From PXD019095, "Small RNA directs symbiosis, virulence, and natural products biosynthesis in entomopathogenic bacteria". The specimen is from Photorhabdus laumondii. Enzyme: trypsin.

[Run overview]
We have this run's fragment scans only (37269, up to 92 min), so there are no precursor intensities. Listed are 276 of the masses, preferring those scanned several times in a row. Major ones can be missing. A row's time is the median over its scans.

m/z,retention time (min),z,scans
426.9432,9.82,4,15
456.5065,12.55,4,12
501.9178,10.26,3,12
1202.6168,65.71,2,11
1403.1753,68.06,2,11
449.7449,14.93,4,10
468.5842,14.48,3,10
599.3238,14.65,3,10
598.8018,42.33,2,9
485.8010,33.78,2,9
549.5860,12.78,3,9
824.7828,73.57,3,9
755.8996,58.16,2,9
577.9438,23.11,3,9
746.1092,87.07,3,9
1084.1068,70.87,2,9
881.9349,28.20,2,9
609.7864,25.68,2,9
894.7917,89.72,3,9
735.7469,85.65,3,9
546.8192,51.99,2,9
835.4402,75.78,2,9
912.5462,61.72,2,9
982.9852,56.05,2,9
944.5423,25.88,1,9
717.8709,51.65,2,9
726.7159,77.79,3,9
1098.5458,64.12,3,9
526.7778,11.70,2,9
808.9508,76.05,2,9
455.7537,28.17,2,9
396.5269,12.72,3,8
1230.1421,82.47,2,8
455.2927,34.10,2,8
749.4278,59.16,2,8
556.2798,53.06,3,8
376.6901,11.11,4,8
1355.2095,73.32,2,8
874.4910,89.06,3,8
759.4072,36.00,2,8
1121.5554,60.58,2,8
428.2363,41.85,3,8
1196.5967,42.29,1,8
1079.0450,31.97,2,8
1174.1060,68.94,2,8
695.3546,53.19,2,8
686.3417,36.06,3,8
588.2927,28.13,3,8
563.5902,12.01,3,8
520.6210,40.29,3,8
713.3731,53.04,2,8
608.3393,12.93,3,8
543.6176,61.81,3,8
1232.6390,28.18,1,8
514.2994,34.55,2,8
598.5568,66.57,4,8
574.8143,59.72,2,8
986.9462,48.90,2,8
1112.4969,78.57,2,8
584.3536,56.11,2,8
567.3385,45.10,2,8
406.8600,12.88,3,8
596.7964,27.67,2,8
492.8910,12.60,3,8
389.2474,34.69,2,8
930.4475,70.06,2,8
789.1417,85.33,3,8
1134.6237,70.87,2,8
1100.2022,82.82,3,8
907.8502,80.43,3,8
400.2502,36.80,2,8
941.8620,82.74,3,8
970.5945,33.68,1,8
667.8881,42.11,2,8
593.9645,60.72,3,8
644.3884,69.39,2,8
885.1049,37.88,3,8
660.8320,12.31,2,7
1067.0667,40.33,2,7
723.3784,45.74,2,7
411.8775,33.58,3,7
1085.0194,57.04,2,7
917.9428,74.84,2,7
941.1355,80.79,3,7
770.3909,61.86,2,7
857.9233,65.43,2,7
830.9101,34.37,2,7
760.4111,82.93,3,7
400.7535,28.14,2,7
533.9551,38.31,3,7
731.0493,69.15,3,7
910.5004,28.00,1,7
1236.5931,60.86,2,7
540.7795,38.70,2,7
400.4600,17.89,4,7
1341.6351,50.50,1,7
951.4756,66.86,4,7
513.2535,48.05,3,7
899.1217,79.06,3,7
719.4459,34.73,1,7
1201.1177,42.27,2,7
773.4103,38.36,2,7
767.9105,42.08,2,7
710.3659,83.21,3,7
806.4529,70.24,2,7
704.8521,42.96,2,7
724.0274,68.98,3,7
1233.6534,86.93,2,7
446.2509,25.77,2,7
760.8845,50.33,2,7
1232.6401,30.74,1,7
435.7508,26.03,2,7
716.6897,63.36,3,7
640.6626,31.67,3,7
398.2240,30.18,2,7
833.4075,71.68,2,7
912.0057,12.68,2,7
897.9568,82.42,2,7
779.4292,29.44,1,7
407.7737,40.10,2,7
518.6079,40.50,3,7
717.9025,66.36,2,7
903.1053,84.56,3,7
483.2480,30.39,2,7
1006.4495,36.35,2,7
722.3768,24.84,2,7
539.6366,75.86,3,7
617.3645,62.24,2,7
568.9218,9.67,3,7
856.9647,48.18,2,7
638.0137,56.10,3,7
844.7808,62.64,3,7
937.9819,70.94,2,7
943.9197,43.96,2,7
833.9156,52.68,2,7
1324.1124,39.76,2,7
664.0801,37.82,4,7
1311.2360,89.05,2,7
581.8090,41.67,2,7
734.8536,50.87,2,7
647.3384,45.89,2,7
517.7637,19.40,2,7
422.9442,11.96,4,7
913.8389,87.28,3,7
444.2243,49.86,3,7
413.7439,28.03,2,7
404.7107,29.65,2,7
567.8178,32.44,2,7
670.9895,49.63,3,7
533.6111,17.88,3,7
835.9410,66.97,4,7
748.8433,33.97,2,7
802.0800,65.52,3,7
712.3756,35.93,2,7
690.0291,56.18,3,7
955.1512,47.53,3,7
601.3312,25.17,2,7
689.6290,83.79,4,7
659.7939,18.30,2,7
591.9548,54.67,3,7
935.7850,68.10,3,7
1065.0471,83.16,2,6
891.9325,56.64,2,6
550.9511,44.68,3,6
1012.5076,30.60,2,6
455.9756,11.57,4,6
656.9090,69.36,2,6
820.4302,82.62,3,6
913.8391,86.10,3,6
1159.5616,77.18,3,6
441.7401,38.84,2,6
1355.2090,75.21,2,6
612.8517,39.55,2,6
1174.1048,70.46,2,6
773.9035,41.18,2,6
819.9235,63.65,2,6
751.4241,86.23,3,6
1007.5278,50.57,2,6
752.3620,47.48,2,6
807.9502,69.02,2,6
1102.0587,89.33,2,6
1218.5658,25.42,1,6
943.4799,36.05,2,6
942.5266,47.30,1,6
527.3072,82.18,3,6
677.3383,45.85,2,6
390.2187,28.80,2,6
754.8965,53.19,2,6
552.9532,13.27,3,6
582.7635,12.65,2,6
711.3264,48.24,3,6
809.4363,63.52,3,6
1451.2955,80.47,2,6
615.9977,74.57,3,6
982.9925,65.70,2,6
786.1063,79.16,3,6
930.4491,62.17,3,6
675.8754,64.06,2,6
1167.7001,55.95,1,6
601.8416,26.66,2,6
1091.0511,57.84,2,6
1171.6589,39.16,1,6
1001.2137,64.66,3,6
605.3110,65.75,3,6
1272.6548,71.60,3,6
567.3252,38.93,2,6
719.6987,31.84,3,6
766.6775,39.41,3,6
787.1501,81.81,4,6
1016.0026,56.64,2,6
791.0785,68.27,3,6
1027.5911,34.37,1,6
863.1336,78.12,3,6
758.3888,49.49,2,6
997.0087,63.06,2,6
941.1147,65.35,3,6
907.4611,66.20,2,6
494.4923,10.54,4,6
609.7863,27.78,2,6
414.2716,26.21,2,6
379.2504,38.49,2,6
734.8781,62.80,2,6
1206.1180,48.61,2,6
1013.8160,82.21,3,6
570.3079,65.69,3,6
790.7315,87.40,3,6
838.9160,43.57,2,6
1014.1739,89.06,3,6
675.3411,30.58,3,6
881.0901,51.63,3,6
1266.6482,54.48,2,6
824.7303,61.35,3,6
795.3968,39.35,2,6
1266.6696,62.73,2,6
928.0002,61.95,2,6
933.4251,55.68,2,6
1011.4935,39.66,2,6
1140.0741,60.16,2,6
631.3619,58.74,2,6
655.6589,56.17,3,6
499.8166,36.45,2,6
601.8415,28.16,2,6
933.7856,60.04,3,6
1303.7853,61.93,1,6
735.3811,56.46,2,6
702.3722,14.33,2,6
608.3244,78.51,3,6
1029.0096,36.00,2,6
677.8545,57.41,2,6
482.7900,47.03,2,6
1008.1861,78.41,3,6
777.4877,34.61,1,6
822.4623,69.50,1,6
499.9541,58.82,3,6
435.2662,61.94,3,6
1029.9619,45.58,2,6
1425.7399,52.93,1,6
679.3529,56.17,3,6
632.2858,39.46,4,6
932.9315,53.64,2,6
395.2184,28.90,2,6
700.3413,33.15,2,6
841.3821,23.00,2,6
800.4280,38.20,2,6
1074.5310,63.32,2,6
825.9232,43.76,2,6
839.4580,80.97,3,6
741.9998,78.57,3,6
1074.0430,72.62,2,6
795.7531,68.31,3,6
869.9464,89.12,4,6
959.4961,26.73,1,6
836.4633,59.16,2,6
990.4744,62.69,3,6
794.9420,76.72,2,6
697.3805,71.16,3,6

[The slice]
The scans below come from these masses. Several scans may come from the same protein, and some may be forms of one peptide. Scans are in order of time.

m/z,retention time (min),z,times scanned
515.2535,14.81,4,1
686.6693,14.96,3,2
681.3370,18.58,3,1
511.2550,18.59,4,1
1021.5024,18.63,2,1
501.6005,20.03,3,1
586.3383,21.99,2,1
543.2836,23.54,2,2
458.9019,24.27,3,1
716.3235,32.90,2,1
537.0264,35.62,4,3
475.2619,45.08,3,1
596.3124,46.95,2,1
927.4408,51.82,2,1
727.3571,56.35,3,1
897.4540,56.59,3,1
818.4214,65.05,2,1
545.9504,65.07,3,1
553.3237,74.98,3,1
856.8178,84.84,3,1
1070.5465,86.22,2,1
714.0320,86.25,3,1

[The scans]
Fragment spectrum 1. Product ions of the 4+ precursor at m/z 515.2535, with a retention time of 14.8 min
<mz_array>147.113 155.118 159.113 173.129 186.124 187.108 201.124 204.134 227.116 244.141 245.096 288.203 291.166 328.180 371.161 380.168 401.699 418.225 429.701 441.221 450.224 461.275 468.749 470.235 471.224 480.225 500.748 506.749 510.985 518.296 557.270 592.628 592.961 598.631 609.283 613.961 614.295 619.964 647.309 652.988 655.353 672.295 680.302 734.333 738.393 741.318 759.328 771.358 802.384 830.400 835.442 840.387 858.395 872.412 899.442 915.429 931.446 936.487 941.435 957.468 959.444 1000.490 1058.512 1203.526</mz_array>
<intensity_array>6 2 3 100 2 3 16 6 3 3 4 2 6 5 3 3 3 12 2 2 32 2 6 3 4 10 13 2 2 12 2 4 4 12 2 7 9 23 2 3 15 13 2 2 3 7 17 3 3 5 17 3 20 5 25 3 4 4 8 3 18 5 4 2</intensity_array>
Putative peptide: TVSRPESDSVTPM[Oxidation]HGGISGK [99%]
Fragment annotation: y1 = 147.113, y2 = 204.134, y3 = 291.166, y5 = 461.275, y6 = 518.296, y7 = 655.353, y7++ = 328.180, y8 = 802.384, y8++ = 401.699, y9 = 899.442, y9++ = 450.224, y10 = 1000.490, y10++ = 500.748, y18+++ = 619.964, y19+++ = 652.988, b2 = 201.124, b8 = 872.412, b9 = 959.444, b9++ = 480.225, b10 = 1058.512, y2-H2O = 186.124, y2-NH3 = 187.108, y8-CH4SO = 738.393, y9-CH4SO = 835.442, y9-CH4SO++ = 418.225, y9-H2O++ = 441.221, y10-CH4SO = 936.487, y10-CH4SO++ = 468.749, b9-H2O = 941.435, b9-H2O++ = 471.224, a2 = 173.129, a9 = 931.446, internal SR = 244.141, internal PM[Oxidation] = 245.096, internal SRPE = 470.235, internal PM[Oxidation]HGGI = 609.283

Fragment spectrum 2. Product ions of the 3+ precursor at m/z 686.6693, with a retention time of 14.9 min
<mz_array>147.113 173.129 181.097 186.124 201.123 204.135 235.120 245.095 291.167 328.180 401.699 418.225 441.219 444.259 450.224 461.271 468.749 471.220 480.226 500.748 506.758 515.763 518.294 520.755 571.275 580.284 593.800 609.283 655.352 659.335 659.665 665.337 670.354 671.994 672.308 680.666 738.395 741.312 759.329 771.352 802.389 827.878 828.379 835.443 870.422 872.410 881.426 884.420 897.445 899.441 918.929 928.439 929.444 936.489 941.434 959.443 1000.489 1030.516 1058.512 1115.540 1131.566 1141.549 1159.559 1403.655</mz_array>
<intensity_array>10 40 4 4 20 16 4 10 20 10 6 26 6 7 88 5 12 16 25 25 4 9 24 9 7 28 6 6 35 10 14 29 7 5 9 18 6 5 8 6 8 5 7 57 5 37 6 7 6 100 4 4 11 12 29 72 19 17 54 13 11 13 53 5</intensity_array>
The same neutral mass as scan 1, at another charge and at about the same time. Recurring here: that scan's y7, y7++, y8, y8++, y9, y9++, y10 and y10++.
Putative peptide: TVSRPESDSVTPM[Oxidation]HGGISGK [99%]
Fragment annotation: y1 = 147.113, y2 = 204.135, y3 = 291.167, y5 = 461.271, y6 = 518.294, y7 = 655.352, y7++ = 328.180, y8 = 802.389, y8++ = 401.699, y9 = 899.441, y9++ = 450.224, y10 = 1000.489, y10++ = 500.748, y12++ = 593.800, y18++ = 929.444, b2 = 201.123, b4 = 444.259, b6 = 670.354, b8 = 872.410, b9 = 959.443, b9++ = 480.226, b10 = 1058.512, b11 = 1159.559, b11++ = 580.284, b13 = 1403.655, b16++ = 827.878, b17++ = 884.420, y2-H2O = 186.124, y8-CH4SO = 738.395, y9-CH4SO = 835.443, y9-H2O = 881.426, y9-CH4SO++ = 418.225, y9-H2O++ = 441.219, y10-CH4SO = 936.489, y10-CH4SO++ = 468.749, y18-CH4SO++ = 897.445, b9-H2O = 941.434, b9-H2O++ = 471.220, b10-H2O++ = 520.755, b11-H2O = 1141.549, b11-H2O++ = 571.275, b18-H2O++ = 918.929, a2 = 173.129, a10 = 1030.516, a11 = 1131.566, p-CH4SO+++ = 665.337, p-H2O+++ = 680.666, internal PM[Oxidation] = 245.095, internal PM[Oxidation]HGGI = 609.283, b16++ isotope = 828.379

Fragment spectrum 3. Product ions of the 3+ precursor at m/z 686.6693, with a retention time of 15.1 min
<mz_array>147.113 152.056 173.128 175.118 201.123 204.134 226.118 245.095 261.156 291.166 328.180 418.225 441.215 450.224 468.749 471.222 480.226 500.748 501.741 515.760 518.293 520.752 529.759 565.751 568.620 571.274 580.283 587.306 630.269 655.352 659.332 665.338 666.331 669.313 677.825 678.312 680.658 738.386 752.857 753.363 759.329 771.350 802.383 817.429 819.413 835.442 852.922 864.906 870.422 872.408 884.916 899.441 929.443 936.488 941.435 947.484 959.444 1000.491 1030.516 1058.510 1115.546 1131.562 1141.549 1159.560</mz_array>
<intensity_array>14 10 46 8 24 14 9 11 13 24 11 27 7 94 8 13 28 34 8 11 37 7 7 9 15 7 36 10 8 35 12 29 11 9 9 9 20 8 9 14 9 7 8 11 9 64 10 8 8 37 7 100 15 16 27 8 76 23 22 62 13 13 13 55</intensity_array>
Same precursor as scan 2 and at about the same time. Shared peaks include scan 2's y7, y7++, y8, y9, y9++, y10, y10++ and y18++.
Putative peptide: TVSRPESDSVTPM[Oxidation]HGGISGK [99%]
Fragment annotation: y1 = 147.113, y2 = 204.134, y3 = 291.166, y6 = 518.293, y7 = 655.352, y7++ = 328.180, y8 = 802.383, y9 = 899.441, y9++ = 450.224, y10 = 1000.491, y10++ = 500.748, y18++ = 929.443, b2 = 201.123, b8 = 872.408, b9 = 959.444, b9++ = 480.226, b10 = 1058.510, b10++ = 529.759, b11 = 1159.560, b11++ = 580.283, y8-CH4SO = 738.386, y9-CH4SO = 835.442, y9-CH4SO++ = 418.225, y9-H2O++ = 441.215, y10-CH4SO = 936.488, y10-CH4SO++ = 468.749, b9-H2O = 941.435, b9-H2O++ = 471.222, b10-H2O++ = 520.752, b11-H2O = 1141.549, b11-H2O++ = 571.274, a2 = 173.128, a10 = 1030.516, a11 = 1131.562, p-CH4SO+++ = 665.338, internal PM[Oxidation] = 245.095

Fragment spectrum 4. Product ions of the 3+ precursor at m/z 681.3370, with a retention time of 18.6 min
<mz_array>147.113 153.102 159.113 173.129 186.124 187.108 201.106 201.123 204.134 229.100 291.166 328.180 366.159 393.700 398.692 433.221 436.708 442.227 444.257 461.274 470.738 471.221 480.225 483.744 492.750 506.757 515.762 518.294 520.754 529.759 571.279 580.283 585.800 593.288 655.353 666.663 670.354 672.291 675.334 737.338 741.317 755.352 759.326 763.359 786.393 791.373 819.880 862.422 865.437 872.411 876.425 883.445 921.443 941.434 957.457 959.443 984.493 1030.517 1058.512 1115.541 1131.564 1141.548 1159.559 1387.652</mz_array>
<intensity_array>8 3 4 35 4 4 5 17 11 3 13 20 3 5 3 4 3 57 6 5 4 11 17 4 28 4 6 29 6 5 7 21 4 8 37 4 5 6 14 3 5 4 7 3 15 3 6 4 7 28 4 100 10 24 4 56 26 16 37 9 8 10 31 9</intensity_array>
Relative to scan 1, the neutral mass is about 16.00 Da lighter. Shared peaks include that scan's b10, y1, y2, y3, y5, y6, y7 and y7++. Shifted by that mass, divided by the ion's charge: that scan's y8 to 786.393, y8++ to 393.700, y9 to 883.445, y9++ to 442.227, y10 to 984.493.
Putative peptide: TVSRPESDSVTPMHGGISGK [99%]
Fragment annotation: y1 = 147.113, y2 = 204.134, y3 = 291.166, y5 = 461.274, y6 = 518.294, y7 = 655.353, y7++ = 328.180, y8 = 786.393, y8++ = 393.700, y9 = 883.445, y9++ = 442.227, y10 = 984.493, y10++ = 492.750, y12++ = 585.800, y18++ = 921.443, b2 = 201.123, b4 = 444.257, b6 = 670.354, b8 = 872.411, b8++ = 436.708, b9 = 959.443, b9++ = 480.225, b10 = 1058.512, b10++ = 529.759, b11 = 1159.559, b11++ = 580.283, b13 = 1387.652, b15++ = 791.373, b16++ = 819.880, b17++ = 876.425, y2-H2O = 186.124, y2-NH3 = 187.108, y9-H2O = 865.437, y9-H2O++ = 433.221, y10-H2O++ = 483.744, b9-H2O = 941.434, b9-H2O++ = 471.221, b10-H2O++ = 520.754, b11-H2O = 1141.548, b11-H2O++ = 571.279, a2 = 173.129, a10 = 1030.517, a11 = 1131.564, p-H2O+++ = 675.334, internal PM-CO = 201.106, internal PM = 229.100, internal PMH = 366.159, internal PMHGGI = 593.288

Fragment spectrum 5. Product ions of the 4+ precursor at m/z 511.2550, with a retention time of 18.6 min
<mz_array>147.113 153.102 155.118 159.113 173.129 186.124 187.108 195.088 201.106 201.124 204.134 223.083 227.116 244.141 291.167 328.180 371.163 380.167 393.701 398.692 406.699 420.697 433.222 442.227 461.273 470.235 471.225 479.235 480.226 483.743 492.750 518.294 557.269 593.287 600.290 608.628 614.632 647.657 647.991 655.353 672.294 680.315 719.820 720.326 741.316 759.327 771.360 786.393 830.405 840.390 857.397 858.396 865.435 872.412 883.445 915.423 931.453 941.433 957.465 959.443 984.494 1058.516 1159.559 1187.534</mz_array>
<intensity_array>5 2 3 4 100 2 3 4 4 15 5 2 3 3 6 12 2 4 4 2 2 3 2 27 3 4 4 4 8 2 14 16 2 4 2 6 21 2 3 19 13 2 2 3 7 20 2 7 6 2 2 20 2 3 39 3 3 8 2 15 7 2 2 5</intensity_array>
The same neutral mass as scan 4, in a different charge state and at about the same time. Shared peaks include that scan's y7, y7++, y8, y8++, y9, y9++, y10 and y10++.
Putative peptide: TVSRPESDSVTPMHGGISGK [99%]
Fragment annotation: y1 = 147.113, y2 = 204.134, y3 = 291.167, y5 = 461.273, y6 = 518.294, y7 = 655.353, y7++ = 328.180, y8 = 786.393, y8++ = 393.701, y9 = 883.445, y9++ = 442.227, y10 = 984.494, y10++ = 492.750, y18+++ = 614.632, y19+++ = 647.657, b2 = 201.124, b8 = 872.412, b9 = 959.443, b9++ = 480.226, b10 = 1058.516, b11 = 1159.559, y2-H2O = 186.124, y2-NH3 = 187.108, y9-H2O = 865.435, y9-H2O++ = 433.222, y10-H2O++ = 483.743, b9-H2O = 941.433, b9-H2O++ = 471.225, a2 = 173.129, a9 = 931.453, internal HG = 195.088, internal SR = 244.141, internal SRPE = 470.235, internal PMHGGI = 593.287, y19+++ isotope = 647.991

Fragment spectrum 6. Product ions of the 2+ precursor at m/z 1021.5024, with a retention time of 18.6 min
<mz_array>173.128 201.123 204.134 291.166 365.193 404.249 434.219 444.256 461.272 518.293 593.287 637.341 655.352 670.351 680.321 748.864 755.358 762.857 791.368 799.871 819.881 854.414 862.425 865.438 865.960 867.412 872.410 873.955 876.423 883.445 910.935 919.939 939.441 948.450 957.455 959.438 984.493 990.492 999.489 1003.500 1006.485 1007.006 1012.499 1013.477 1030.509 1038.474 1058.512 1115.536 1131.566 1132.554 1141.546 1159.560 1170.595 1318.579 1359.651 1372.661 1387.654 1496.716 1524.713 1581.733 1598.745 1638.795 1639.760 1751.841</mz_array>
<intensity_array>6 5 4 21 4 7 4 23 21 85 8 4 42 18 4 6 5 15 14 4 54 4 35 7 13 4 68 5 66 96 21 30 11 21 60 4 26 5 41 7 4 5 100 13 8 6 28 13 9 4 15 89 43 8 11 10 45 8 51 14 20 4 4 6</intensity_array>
Same neutral mass as scan 5, in a different charge state and at about the same time. Recurring here: that scan's b11, y2, y3, y5, y6, y7, y9 and y10.
Putative peptide: TVSRPESDSVTPMHGGISGK [99%]
Fragment annotation: y2 = 204.134, y3 = 291.166, y4 = 404.249, y5 = 461.272, y6 = 518.293, y7 = 655.352, y9 = 883.445, y10 = 984.493, y12 = 1170.595, y14 = 1372.661, y16 = 1598.745, y16++ = 799.871, b2 = 201.123, b4 = 444.256, b6 = 670.351, b8 = 872.410, b9 = 959.438, b10 = 1058.512, b11 = 1159.560, b13 = 1387.654, b14 = 1524.713, b14++ = 762.857, b15 = 1581.733, b15++ = 791.368, b16++ = 819.881, b17 = 1751.841, b17++ = 876.423, b18++ = 919.939, b19++ = 948.450, y7-H2O = 637.341, y9-H2O = 865.438, b11-H2O = 1141.546, b17-H2O++ = 867.412, b18-H2O++ = 910.935, b19-H2O++ = 939.441, a2 = 173.128, a10 = 1030.509, a11 = 1131.566, a13 = 1359.651, a14 = 1496.716, p-H2O++ = 1012.499, internal HGGI = 365.193, internal PMHGGI = 593.287, a11 isotope = 1132.554

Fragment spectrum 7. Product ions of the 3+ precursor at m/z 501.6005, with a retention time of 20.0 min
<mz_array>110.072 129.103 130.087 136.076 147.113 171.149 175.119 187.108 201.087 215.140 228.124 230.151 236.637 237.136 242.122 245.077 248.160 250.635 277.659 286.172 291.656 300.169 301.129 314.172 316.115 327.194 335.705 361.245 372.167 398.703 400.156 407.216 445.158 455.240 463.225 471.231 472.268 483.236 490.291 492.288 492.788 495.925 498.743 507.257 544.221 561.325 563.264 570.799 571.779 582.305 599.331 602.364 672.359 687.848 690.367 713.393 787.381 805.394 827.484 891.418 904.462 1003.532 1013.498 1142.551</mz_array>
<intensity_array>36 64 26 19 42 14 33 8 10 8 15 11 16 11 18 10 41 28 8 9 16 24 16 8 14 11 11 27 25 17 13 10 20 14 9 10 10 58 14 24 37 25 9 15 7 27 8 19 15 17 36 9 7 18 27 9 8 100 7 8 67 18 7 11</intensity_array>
Putative peptide: KAYHVVDEAELTK [99%]
Fragment annotation: y1 = 147.113, y2 = 248.160, y3 = 361.245, y4 = 490.291, y5 = 561.325, y6 = 690.367, y7 = 805.394, y8 = 904.462, y9 = 1003.532, y10++ = 570.799, y12++ = 687.848, b4++ = 250.635, b5 = 599.331, b5++ = 300.169, b7++ = 407.216, b9 = 1013.498, b9++ = 507.257, b10 = 1142.551, b10++ = 571.779, y1-H2O = 129.103, y1-NH3 = 130.087, y2-H2O = 230.151, y4-NH3++ = 237.136, y6-H2O = 672.359, y7-H2O = 787.381, b4-NH3 = 483.236, b4-NH3++ = 242.122, b5-NH3 = 582.305, b5-NH3++ = 291.656, b7-NH3++ = 398.703, b8-NH3++ = 463.225, b9-NH3++ = 498.743, b10-NH3++ = 563.264, p-NH3+++ = 495.925, internal EA = 201.087, internal LT = 215.140, internal DE = 245.077, internal YH = 301.129, internal VVD = 314.172, internal DEA = 316.115, internal AYH = 372.167, internal DEAE = 445.158, internal AYHV = 471.231, H immonium = 110.072, Y immonium = 136.076

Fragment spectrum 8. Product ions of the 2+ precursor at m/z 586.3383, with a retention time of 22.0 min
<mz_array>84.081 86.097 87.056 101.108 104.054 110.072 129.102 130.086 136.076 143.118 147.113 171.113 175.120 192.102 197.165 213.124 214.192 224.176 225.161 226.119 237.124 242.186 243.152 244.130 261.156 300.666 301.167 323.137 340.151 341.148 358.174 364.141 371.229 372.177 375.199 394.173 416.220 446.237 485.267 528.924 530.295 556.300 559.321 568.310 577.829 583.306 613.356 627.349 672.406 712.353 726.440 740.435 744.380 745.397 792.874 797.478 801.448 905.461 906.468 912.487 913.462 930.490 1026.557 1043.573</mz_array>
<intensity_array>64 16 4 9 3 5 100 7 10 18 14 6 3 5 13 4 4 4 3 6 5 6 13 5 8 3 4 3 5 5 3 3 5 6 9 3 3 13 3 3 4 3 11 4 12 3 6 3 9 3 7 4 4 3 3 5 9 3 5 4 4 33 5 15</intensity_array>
Putative peptide: KIEELLANNK [99%]
Fragment annotation: y1 = 147.113, y2 = 261.156, y3 = 375.199, y4 = 446.237, y5 = 559.321, y6 = 672.406, y7 = 801.448, y8 = 930.490, y9 = 1043.573, b2 = 242.186, b3 = 371.229, b5 = 613.356, b6 = 726.440, b7 = 797.478, y1-H2O = 129.102, y1-NH3 = 130.086, y2-NH3 = 244.130, y3-NH3 = 358.174, y8-H2O = 912.487, y8-NH3 = 913.462, y9-NH3 = 1026.557, b2-H2O = 224.176, b2-NH3 = 225.161, a1 = 101.108, a2 = 214.192, p-NH3++ = 577.829, internal IEE = 372.177, internal IEEL = 485.267, K-NH3 immonium = 84.081, L/I immonium = 86.097, N immonium = 87.056

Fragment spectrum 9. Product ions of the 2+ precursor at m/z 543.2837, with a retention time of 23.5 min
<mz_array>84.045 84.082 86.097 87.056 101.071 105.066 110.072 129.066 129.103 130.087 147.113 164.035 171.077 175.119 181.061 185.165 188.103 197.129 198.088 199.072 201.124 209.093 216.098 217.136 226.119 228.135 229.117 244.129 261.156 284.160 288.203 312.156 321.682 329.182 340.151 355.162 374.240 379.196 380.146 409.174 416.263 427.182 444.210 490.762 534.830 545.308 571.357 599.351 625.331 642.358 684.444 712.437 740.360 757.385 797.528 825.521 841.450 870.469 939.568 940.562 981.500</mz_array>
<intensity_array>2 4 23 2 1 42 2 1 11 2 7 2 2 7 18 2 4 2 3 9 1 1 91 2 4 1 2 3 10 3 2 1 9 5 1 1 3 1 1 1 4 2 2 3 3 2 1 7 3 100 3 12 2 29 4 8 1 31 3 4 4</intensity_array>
Putative peptide: SQIDPEQLR [99%]
Fragment annotation: y1 = 175.119, y2 = 288.203, y3 = 416.263, y4 = 545.308, y5 = 642.358, y5++ = 321.682, y6 = 757.385, y6++ = 379.196, y7 = 870.469, b2 = 216.098, b3 = 329.182, b4 = 444.210, y5-NH3 = 625.331, y6-NH3 = 740.360, y8-NH3 = 981.500, y8-H2O++ = 490.762, b2-H2O = 198.088, b2-NH3 = 199.072, b3-NH3 = 312.156, b4-NH3 = 427.182, a2 = 188.103, internal ID-CO = 201.124, internal ID = 229.117, internal PEQ = 355.162, E-H2O immonium = 84.045, L/I immonium = 86.097, Q immonium = 101.071

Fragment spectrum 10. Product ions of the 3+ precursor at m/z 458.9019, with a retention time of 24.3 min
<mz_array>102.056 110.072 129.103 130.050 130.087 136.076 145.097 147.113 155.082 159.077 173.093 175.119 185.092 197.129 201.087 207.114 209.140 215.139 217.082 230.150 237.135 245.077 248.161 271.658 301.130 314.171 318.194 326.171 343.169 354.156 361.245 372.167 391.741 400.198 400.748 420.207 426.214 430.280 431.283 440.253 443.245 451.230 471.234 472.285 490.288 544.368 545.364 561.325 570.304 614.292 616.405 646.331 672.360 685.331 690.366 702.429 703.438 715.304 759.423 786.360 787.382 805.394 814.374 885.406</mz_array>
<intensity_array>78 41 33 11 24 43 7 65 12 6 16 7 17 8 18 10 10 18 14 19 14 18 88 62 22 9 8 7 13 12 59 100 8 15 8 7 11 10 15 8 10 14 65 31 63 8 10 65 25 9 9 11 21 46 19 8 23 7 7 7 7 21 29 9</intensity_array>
Compared with scan 7, this peptide measures about 128.10 Da lighter. Shared peaks include that scan's y1, y2, y3, y4, y5, y6 and y7. Moved by the same mass, divided by the ion's charge: that scan's b5 to 471.234 (b4 here), b7++ to 343.169 (b6++ here), b9 to 885.406 (b8 here).
Putative peptide: AYHVVDEAELTK [99%]
Fragment annotation: y1 = 147.113, y2 = 248.161, y3 = 361.245, y4 = 490.288, y5 = 561.325, y6 = 690.366, y7 = 805.394, b3 = 372.167, b4 = 471.234, b5 = 570.304, b6 = 685.331, b6++ = 343.169, b7 = 814.374, b8 = 885.406, y1-H2O = 129.103, y1-NH3 = 130.087, y2-H2O = 230.150, y4-NH3++ = 237.135, y6-H2O = 672.360, y7-H2O = 787.382, b3-H2O = 354.156, a2 = 207.114, a4 = 443.245, internal EA-CO = 173.093, internal LT-H2O = 197.129, internal EA = 201.087, internal LT = 215.139, internal DE-CO = 217.082, internal DE = 245.077, internal YH = 301.130, internal VVD = 314.171, internal YHV = 400.198, internal HVVD = 451.230, E immonium = 102.056, H immonium = 110.072, Y immonium = 136.076

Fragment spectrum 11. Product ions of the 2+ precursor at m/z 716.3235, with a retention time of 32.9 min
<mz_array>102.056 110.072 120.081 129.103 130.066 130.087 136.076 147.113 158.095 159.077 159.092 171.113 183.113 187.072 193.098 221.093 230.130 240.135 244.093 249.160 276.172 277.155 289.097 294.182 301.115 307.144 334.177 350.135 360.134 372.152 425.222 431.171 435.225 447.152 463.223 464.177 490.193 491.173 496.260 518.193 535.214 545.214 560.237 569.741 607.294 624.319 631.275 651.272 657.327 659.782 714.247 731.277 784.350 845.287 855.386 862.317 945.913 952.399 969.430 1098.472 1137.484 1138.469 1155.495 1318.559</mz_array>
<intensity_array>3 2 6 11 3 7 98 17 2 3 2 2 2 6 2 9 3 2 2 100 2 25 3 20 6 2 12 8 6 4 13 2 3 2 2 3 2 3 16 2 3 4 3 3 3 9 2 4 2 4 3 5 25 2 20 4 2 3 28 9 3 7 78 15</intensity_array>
Putative peptide: IYGENAC[Carbamidomethyl]QAMFK [99%]
Fragment annotation: y1 = 147.113, y2 = 294.182, y3 = 425.222, y4 = 496.260, y5 = 624.319, y6 = 784.350, y7 = 855.386, y8 = 969.430, y9 = 1098.472, y10 = 1155.495, y11 = 1318.559, y11++ = 659.782, b2 = 277.155, b3 = 334.177, b4 = 463.223, b10 = 1138.469, y1-H2O = 129.103, y1-NH3 = 130.087, y2-H2O = 276.172, y5-NH3 = 607.294, y8-NH3 = 952.399, y10-H2O = 1137.484, y10-NH3++ = 569.741, y11-NH3++ = 651.272, b5-NH3 = 560.237, b6-NH3 = 631.275, a2 = 249.160, a4 = 435.225, internal GE-CO = 159.077, internal GE = 187.072, internal YG-CO = 193.098, internal YG = 221.093, internal EN = 244.093, internal C[Carbamidomethyl]Q = 289.097, internal GEN = 301.115, internal YGE = 350.135, internal AC[Carbamidomethyl]Q = 360.134, internal GENA = 372.152, internal AC[Carbamidomethyl]QA = 431.171, internal YGEN = 464.177, internal C[Carbamidomethyl]QAM = 491.173, E immonium = 102.056, F immonium = 120.081, Y immonium = 136.076

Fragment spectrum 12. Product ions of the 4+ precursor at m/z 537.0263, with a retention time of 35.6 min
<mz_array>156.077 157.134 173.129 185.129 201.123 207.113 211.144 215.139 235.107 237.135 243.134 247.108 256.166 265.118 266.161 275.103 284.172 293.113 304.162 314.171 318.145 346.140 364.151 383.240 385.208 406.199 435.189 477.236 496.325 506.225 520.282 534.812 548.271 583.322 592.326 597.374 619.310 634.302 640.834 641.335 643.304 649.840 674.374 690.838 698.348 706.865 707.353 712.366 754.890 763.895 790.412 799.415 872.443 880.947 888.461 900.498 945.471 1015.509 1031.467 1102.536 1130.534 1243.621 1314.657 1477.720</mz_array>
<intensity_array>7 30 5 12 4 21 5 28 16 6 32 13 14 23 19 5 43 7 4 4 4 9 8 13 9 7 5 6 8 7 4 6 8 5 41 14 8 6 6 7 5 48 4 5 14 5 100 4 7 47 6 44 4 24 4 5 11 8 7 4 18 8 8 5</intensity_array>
Putative peptide: no confident match

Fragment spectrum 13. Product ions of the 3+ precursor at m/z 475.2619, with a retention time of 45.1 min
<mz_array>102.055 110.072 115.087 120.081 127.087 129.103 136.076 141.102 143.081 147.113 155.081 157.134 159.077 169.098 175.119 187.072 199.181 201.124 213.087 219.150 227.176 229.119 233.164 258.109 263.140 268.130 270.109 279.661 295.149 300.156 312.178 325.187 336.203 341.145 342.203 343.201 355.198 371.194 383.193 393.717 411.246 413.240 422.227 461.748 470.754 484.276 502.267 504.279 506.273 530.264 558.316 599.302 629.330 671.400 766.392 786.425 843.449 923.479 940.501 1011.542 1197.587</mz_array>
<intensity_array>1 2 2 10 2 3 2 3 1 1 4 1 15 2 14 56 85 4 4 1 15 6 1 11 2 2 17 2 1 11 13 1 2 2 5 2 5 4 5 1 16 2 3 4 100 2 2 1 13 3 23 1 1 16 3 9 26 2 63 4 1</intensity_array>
Putative peptide: LIDAAPGDLFVHR [99%]
Fragment annotation: y1 = 175.119, y2 = 312.178, y3 = 411.246, y4 = 558.316, y4++ = 279.661, y5 = 671.400, y5++ = 336.203, y6 = 786.425, y6++ = 393.717, y7 = 843.449, y7++ = 422.227, y8 = 940.501, y8++ = 470.754, y9 = 1011.542, y9++ = 506.273, y11++ = 599.302, b2 = 227.176, b3 = 342.203, b4 = 413.240, b5 = 484.276, y2-NH3 = 295.149, y8-NH3 = 923.479, y8-H2O++ = 461.748, a2 = 199.181, internal AA-CO = 115.087, internal PG-CO = 127.087, internal AP-CO = 141.102, internal AA = 143.081, internal PG = 155.081, internal DA-CO = 159.077, internal AP = 169.098, internal DA = 187.072, internal ID-CO = 201.124, internal ID = 229.119, internal DAA = 258.109, internal PGD = 270.109, internal IDA = 300.156, internal APGD = 341.145, internal IDAA = 371.194, internal PGDL = 383.193, internal PGDLF = 530.264, internal PGDLFV = 629.330, H immonium = 110.072, F immonium = 120.081, b3 isotope = 343.201

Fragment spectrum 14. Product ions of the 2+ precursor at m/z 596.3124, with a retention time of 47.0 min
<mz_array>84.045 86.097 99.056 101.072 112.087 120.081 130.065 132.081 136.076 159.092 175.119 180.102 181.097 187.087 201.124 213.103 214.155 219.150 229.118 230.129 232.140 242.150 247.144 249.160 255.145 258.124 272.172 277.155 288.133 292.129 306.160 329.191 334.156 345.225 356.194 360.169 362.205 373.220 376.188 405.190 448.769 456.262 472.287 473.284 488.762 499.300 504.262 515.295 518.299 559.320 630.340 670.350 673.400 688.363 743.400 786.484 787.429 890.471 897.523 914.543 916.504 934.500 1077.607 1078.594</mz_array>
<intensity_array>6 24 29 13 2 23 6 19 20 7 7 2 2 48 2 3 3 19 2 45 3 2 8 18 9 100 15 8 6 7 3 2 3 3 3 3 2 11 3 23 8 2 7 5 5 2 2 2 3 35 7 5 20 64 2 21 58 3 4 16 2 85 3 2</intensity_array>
Putative peptide: AWFVESVTPR [99%]
Fragment annotation: y1 = 175.119, y2 = 272.172, y3 = 373.220, y4 = 472.287, y5 = 559.320, y6 = 688.363, y7 = 787.429, y8 = 934.500, b2 = 258.124, b3 = 405.190, b4 = 504.262, y2-NH3 = 255.145, y3-NH3 = 356.194, y6-H2O = 670.350, a2 = 230.129, internal VT = 201.124, internal FV-CO = 219.150, internal VE = 229.118, internal FV = 247.144, internal WF-CO = 306.160, internal WF = 334.156, internal FVE = 376.188, E-H2O immonium = 84.045, R-NH3 immonium = 112.087, F immonium = 120.081, W immonium = 159.092
Looks chimeric with: IYQLISQLGR, 2+, precursor 595.85. Ions: y2 = 232.140, b2 = 277.155, y3 = 345.225, y4 = 473.284, b4 = 518.299, y6 = 673.400, y7 = 786.484, y8 = 914.543, y9 = 1077.607

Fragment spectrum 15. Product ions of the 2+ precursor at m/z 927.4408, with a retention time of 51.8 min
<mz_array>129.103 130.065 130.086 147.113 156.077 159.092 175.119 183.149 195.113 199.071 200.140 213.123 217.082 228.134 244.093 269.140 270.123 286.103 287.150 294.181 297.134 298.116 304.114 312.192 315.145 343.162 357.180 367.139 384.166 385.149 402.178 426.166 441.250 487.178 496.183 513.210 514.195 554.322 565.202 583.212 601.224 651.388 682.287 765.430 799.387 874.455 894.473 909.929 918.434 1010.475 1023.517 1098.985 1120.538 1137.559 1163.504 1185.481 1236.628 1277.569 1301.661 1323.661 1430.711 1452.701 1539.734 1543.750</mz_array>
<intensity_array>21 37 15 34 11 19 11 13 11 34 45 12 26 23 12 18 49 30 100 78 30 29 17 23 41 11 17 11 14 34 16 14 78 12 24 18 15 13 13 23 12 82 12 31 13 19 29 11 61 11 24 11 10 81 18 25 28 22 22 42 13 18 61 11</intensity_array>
Putative peptide: QWSESVNEENPIFFK [99%]
Fragment annotation: y1 = 147.113, y2 = 294.181, y3 = 441.250, y5 = 651.388, y6 = 765.430, y7 = 894.473, y8 = 1023.517, y9 = 1137.559, y10 = 1236.628, y11 = 1323.661, y12 = 1452.701, y13 = 1539.734, b2 = 315.145, b3 = 402.178, y1-H2O = 129.103, y1-NH3 = 130.086, y9-NH3 = 1120.538, b2-H2O = 297.134, b2-NH3 = 298.116, b3-H2O = 384.166, b3-NH3 = 385.149, b4-H2O = 513.210, b4-NH3 = 514.195, b5-NH3 = 601.224, b10-H2O = 1185.481, a2 = 287.150, p-H2O++ = 918.434, internal SE-H2O = 199.071, internal SE = 217.082, internal NE = 244.093, internal SES-H2O = 286.103, internal SES = 304.114, internal VNE = 343.162, internal NEEN = 487.178, W immonium = 159.092

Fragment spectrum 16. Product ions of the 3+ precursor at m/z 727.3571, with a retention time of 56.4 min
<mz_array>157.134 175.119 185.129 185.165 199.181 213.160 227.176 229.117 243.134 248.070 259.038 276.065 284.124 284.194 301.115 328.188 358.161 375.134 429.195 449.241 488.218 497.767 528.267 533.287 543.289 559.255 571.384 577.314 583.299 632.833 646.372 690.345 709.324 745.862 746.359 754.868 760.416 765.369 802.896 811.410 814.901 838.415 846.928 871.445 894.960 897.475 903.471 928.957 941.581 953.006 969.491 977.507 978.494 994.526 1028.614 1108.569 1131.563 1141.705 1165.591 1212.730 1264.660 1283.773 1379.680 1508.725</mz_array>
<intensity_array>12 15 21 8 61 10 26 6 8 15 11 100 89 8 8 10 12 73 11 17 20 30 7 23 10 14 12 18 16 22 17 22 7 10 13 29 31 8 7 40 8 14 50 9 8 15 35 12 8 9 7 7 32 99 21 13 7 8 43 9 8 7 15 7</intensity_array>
Putative peptide: DC[Carbamidomethyl]VLALEDVGNPHNLGGIMR [99%]
Fragment annotation: y1 = 175.119, y5 = 533.287, y6 = 646.372, y7 = 760.416, y8 = 897.475, y8++ = 449.241, y9 = 994.526, y9++ = 497.767, y10 = 1108.569, y11 = 1165.591, y11++ = 583.299, y12 = 1264.660, y12++ = 632.833, y13 = 1379.680, y13++ = 690.345, y14 = 1508.725, y14++ = 754.868, y15++ = 811.410, y16++ = 846.928, y17++ = 903.471, y18++ = 953.006, b2 = 276.065, b3 = 375.134, b4 = 488.218, b5 = 559.255, y9-NH3 = 977.507, y14-H2O++ = 745.862, y14-NH3++ = 746.359, y15-NH3++ = 802.896, y16-NH3++ = 838.415, y17-NH3++ = 894.960, b18-H2O++ = 928.957, a2 = 248.070, internal LA-CO = 157.134, internal LA = 185.129, internal VL-CO = 185.165, internal VL = 213.160, internal LE = 243.134, internal VLA = 284.194, internal LED = 358.161, internal ALED = 429.195

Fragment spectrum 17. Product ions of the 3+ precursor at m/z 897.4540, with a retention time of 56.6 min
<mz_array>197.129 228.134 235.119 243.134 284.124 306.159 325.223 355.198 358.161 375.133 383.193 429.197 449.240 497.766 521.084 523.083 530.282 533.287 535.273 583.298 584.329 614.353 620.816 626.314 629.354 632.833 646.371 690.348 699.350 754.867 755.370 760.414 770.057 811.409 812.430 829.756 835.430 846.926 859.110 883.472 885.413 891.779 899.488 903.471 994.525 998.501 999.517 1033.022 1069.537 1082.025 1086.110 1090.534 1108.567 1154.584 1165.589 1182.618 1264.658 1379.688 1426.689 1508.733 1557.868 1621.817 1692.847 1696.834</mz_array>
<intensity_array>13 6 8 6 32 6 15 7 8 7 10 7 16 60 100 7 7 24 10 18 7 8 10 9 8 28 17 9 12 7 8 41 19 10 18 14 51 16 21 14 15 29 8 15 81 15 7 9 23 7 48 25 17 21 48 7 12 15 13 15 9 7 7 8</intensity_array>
Relative to scan 16, the neutral mass is about 510.29 Da heavier. Recurring here: that scan's y12++, y13, y13++, y14, y14++, y15++, y16++ and y17++. Moved by the same mass: scan 16's b3 to 885.413 (b8 here), b4 to 998.501 (b9 here), b5 to 1069.537 (b10 here).
Putative peptide: DAPVKDC[Carbamidomethyl]VLALEDVGNPHNLGGIMR [99%]
Fragment annotation: y2 = 306.159, y5 = 533.287, y6 = 646.371, y7 = 760.414, y8++ = 449.240, y9 = 994.525, y9++ = 497.766, y10 = 1108.567, y11 = 1165.589, y11++ = 583.298, y12 = 1264.658, y12++ = 632.833, y13 = 1379.688, y13++ = 690.348, y14 = 1508.733, y14++ = 754.867, y15 = 1621.817, y15++ = 811.409, y16 = 1692.847, y16++ = 846.926, y17++ = 903.471, y19++ = 1033.022, y20++ = 1090.534, y21++ = 1154.584, y23+++ = 835.430, y24+++ = 859.110, b3 = 284.124, b4 = 383.193, b6 = 626.314, b8 = 885.413, b9 = 998.501, b10 = 1069.537, b10++ = 535.273, b11 = 1182.618, b13 = 1426.689, b16 = 1696.834, y20-NH3++ = 1082.025, a4 = 355.198, p-NH3+++ = 891.779, internal PV = 197.129, internal NL = 228.134, internal PH = 235.119, internal LE = 243.134, internal PVK = 325.223, internal LED = 358.161, internal DC[Carbamidomethyl]V = 375.133, internal ALED = 429.197, internal PVKDC[Carbamidomethyl]V = 699.350, y14++ isotope = 755.370, b9 isotope = 999.517

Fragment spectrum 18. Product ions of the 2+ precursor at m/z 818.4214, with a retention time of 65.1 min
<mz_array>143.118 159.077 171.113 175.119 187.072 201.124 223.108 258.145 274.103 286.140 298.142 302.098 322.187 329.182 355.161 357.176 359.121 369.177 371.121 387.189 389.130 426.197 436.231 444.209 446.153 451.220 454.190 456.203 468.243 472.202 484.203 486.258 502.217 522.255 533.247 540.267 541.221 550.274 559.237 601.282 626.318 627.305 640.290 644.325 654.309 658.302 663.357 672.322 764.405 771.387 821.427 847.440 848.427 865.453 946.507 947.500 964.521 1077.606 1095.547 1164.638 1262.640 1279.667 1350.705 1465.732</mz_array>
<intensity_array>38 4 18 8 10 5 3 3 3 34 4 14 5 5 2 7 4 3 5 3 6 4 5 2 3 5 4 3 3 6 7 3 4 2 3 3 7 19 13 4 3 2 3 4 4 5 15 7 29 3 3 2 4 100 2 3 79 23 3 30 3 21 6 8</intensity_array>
Putative peptide: GIDADSLVTTLNNFR [99%]
Fragment annotation: y1 = 175.119, y2 = 322.187, y3 = 436.231, y4 = 550.274, y5 = 663.357, y6 = 764.405, y7 = 865.453, y8 = 964.521, y9 = 1077.606, y10 = 1164.638, y11 = 1279.667, y12 = 1350.705, y13 = 1465.732, b2 = 171.113, b3 = 286.140, b4 = 357.176, b5 = 472.202, b6 = 559.237, b7 = 672.322, b8 = 771.387, y4-NH3 = 533.247, y7-H2O = 847.440, y7-NH3 = 848.427, y8-H2O = 946.507, y8-NH3 = 947.500, y11-NH3 = 1262.640, b5-H2O = 454.190, b6-H2O = 541.221, b7-H2O = 654.309, a2 = 143.118, a3 = 258.145, a4 = 329.182, a5 = 444.209, a7 = 644.325, internal DA-CO = 159.077, internal DA = 187.072, internal SL = 201.124, internal ADS = 274.103, internal DAD = 302.098, internal ADSL = 387.189, internal DADS = 389.130

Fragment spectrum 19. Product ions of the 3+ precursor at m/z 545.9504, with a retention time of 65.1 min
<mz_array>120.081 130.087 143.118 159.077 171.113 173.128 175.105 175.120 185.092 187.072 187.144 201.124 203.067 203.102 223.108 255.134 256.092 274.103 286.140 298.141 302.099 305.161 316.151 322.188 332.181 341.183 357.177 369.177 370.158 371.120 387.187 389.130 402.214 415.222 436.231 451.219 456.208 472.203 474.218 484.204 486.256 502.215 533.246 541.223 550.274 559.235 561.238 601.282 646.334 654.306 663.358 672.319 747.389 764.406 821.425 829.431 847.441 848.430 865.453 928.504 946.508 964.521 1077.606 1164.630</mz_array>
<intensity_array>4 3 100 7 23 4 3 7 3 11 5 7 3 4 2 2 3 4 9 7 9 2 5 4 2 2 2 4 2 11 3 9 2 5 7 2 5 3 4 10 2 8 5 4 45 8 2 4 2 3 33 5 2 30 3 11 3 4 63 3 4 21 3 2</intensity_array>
Same neutral mass as scan 18, in a different charge state and at about the same time. Recurring here: that scan's y3, y4, y5, y6, y7, y8, y9 and y10.
Putative peptide: GIDADSLVTTLNNFR [99%]
Fragment annotation: y1 = 175.120, y2 = 322.188, y3 = 436.231, y4 = 550.274, y5 = 663.358, y5++ = 332.181, y6 = 764.406, y7 = 865.453, y8 = 964.521, y9 = 1077.606, y10 = 1164.630, b2 = 171.113, b3 = 286.140, b4 = 357.177, b5 = 472.203, b6 = 559.235, b7 = 672.319, y2-NH3 = 305.161, y4-NH3 = 533.246, y5-NH3 = 646.334, y7-H2O = 847.441, y7-NH3 = 848.430, y8-H2O = 946.508, b6-H2O = 541.223, b7-H2O = 654.306, a2 = 143.118, internal DA-CO = 159.077, internal SL-CO = 173.128, internal TT-CO = 175.105, internal TT-H2O = 185.092, internal DA = 187.072, internal SL = 201.124, internal DS = 203.067, internal TT = 203.102, internal ADS-H2O = 256.092, internal ADS = 274.103, internal DSL-H2O = 298.141, internal DAD = 302.099, internal DSL = 316.151, internal ADSL = 387.187, internal DADS = 389.130, internal DSLV = 415.222, F immonium = 120.081

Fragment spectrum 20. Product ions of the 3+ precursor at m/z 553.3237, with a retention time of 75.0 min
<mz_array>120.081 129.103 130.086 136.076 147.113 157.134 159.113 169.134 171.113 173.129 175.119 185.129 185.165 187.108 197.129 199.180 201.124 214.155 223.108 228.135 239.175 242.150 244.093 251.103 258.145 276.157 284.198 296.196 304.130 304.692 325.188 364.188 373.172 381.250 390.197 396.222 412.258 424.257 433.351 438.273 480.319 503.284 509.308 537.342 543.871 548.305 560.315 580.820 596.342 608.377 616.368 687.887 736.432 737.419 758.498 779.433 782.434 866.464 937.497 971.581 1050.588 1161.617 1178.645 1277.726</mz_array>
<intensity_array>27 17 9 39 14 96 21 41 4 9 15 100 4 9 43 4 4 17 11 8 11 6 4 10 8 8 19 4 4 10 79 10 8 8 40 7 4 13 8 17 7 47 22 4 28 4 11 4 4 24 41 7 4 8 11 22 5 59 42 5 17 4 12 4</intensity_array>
Putative peptide: unidentified

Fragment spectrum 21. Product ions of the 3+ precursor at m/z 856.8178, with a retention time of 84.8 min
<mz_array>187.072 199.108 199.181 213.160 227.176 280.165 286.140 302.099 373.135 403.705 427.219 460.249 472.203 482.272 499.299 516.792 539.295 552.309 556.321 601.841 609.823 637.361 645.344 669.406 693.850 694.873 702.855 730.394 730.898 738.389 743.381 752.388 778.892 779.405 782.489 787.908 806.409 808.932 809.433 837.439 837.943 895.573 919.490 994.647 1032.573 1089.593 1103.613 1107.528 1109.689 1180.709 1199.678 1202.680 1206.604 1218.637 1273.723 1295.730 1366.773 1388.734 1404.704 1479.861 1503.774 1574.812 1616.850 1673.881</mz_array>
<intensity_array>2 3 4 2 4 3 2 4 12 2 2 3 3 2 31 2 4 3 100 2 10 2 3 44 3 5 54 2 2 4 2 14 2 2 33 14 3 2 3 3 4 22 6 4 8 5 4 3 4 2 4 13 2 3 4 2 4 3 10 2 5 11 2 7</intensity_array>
Putative peptide: AVPTVELEHLIADADVILLGPQVR [99%]
Fragment annotation: y4 = 499.299, y5 = 556.321, y6 = 669.406, y7 = 782.489, y8 = 895.573, y9 = 994.647, y11 = 1180.709, y12 = 1295.730, y13 = 1366.773, y14 = 1479.861, y22++ = 1199.678, b10 = 1089.593, b11 = 1202.680, b11++ = 601.841, b12 = 1273.723, b12++ = 637.361, b13 = 1388.734, b13++ = 694.873, b14++ = 730.394, b15 = 1574.812, b15++ = 787.908, b16 = 1673.881, b16++ = 837.439, y4-NH3 = 482.272, y5-NH3 = 539.295, b15-H2O++ = 778.892, internal AD = 187.072, internal PT = 199.108, internal LI-CO = 199.181, internal VI = 213.160, internal LI = 227.176, internal ADV = 286.140, internal DAD = 302.099, internal ADAD = 373.135, internal PTVE = 427.219, b14++ isotope = 730.898, b15-H2O++ isotope = 779.405, b16++ isotope = 837.943

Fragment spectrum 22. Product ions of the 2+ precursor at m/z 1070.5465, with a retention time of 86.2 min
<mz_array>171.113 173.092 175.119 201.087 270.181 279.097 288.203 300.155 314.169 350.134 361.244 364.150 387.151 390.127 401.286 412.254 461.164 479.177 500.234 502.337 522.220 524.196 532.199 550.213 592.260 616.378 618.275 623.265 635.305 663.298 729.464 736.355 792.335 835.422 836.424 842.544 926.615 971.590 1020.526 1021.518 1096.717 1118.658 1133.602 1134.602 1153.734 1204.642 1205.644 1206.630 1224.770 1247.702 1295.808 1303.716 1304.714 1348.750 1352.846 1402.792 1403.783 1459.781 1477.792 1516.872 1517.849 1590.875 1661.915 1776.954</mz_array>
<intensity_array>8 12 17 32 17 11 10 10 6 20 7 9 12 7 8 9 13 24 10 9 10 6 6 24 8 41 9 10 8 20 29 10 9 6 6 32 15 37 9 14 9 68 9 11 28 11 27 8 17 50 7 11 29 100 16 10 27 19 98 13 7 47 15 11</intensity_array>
Putative peptide: AEYDALETEFELINTLLR [99%]
Fragment annotation: y1 = 175.119, y2 = 288.203, y3 = 401.286, y4 = 502.337, y5 = 616.378, y6 = 729.464, y7 = 842.544, y8 = 971.590, y9 = 1118.658, y10 = 1247.702, y11 = 1348.750, y12 = 1477.792, y13 = 1590.875, y14 = 1661.915, y15 = 1776.954, b2 = 201.087, b3 = 364.150, b4 = 479.177, b5 = 550.213, b6 = 663.298, b7 = 792.335, y12-H2O = 1459.781, b4-H2O = 461.164, b5-H2O = 532.199, a2 = 173.092, a5 = 522.220, a6 = 635.305, internal YD = 279.097, internal DAL = 300.155, internal ALE = 314.169, internal YDA = 350.134

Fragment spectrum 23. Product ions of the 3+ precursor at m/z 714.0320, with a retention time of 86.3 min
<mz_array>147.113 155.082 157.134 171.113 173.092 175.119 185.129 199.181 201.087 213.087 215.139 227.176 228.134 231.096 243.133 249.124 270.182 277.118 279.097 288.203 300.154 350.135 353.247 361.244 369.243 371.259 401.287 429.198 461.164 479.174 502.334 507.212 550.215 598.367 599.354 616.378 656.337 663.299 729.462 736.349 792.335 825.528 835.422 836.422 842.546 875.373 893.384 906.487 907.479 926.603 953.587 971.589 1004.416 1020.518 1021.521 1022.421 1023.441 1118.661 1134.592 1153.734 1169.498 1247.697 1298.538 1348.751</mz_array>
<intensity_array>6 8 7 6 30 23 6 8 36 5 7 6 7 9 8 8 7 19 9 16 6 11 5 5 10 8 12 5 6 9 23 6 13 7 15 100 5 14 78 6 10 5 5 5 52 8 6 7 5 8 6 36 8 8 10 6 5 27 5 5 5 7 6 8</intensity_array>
Same neutral mass as scan 22, at another charge and at about the same time. Shared peaks include that scan's y4, y5, y6, y7, y8, y9, y10 and y11.
Putative peptide: AEYDALETEFELINTLLR [99%]
Fragment annotation: y1 = 175.119, y2 = 288.203, y3 = 401.287, y4 = 502.334, y5 = 616.378, y6 = 729.462, y7 = 842.546, y8 = 971.589, y9 = 1118.661, y10 = 1247.697, y11 = 1348.751, b2 = 201.087, b4 = 479.174, b5 = 550.215, b6 = 663.299, b7 = 792.335, b8 = 893.384, b10 = 1169.498, b11 = 1298.538, y5-H2O = 598.367, y5-NH3 = 599.354, y7-NH3 = 825.528, y8-H2O = 953.587, b4-H2O = 461.164, b8-H2O = 875.373, b9-H2O = 1004.416, a2 = 173.092, internal AL-CO = 157.134, internal AL = 185.129, internal LI-CO = 199.181, internal ET-H2O = 213.087, internal TL = 215.139, internal LI = 227.176, internal IN = 228.134, internal ET = 231.096, internal LE = 243.133, internal EF-CO = 249.124, internal EF = 277.118, internal YD = 279.097, internal DAL = 300.154, internal YDA = 350.135, internal DALE = 429.198, internal ETEF = 507.212

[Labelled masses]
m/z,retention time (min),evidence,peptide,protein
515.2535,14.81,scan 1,TVSRPESDSVTPM[Oxidation]HGGISGK,tRNA/rRNA methyltransferase (A0A6L9JNP8)
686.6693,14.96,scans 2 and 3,TVSRPESDSVTPM[Oxidation]HGGISGK,tRNA/rRNA methyltransferase (A0A6L9JNP8)
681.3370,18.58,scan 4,TVSRPESDSVTPMHGGISGK,tRNA/rRNA methyltransferase (A0A6L9JNP8)
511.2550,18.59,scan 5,TVSRPESDSVTPMHGGISGK,tRNA/rRNA methyltransferase (A0A6L9JNP8)
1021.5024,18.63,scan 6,TVSRPESDSVTPMHGGISGK,tRNA/rRNA methyltransferase (A0A6L9JNP8)
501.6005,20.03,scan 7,KAYHVVDEAELTK,tRNA/rRNA methyltransferase (A0A6L9JNP8)
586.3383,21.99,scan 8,KIEELLANNK,Carbonic anhydrase (A0A6L9JRT1)
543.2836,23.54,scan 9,SQIDPEQLR,tRNA/rRNA methyltransferase (A0A6L9JNP8)
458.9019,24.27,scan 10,AYHVVDEAELTK,tRNA/rRNA methyltransferase (A0A6L9JNP8)
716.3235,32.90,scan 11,IYGENAC[Carbamidomethyl]QAMFK,tRNA/rRNA methyltransferase (A0A6L9JNP8)
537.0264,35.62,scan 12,unassigned,-
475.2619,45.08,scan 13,LIDAAPGDLFVHR,Carbonic anhydrase (A0A6L9JRT1)
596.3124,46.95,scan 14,AWFVESVTPR,tRNA/rRNA methyltransferase (A0A6L9JNP8)
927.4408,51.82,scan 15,QWSESVNEENPIFFK,Carbonic anhydrase (A0A6L9JRT1)
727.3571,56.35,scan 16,DC[Carbamidomethyl]VLALEDVGNPHNLGGIMR,tRNA/rRNA methyltransferase (A0A6L9JNP8)
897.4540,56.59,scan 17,DAPVKDC[Carbamidomethyl]VLALEDVGNPHNLGGIMR,tRNA/rRNA methyltransferase (A0A6L9JNP8)
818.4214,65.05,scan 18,GIDADSLVTTLNNFR,tRNA/rRNA methyltransferase (A0A6L9JNP8)
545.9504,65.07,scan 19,GIDADSLVTTLNNFR,tRNA/rRNA methyltransferase (A0A6L9JNP8)
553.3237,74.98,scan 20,unassigned,-
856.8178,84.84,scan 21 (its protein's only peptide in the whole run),AVPTVELEHLIADADVILLGPQVR,PTS sugar transporter subunit IIB (A0A6L9JFI8) (rests on one peptide)
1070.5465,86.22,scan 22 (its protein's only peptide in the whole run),AEYDALETEFELINTLLR,Helix-turn-helix domain-containing protein (A0A6L9JKX8) (rests on one peptide)
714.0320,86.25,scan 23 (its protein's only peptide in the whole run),AEYDALETEFELINTLLR,Helix-turn-helix domain-containing protein (A0A6L9JKX8) (rests on one peptide)

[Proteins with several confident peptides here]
- Scans 1, 2, 3, 4, 5, 6, 7, 9, 10, 11, 14, 16, 17, 18 and 19: 9 peptides of tRNA/rRNA methyltransferase (GPY51_11705, A0A6L9JNP8). These scans cover residues 65-93, 102-113, 122-131, 144-156, 184-208 and 244-258 of its 338 residues.
- Scans 8, 13 and 15: 3 peptides of Carbonic anhydrase (GPY51_22695, A0A6L9JRT1). These scans cover residues 4-28 and 53-65 of its 217 residues.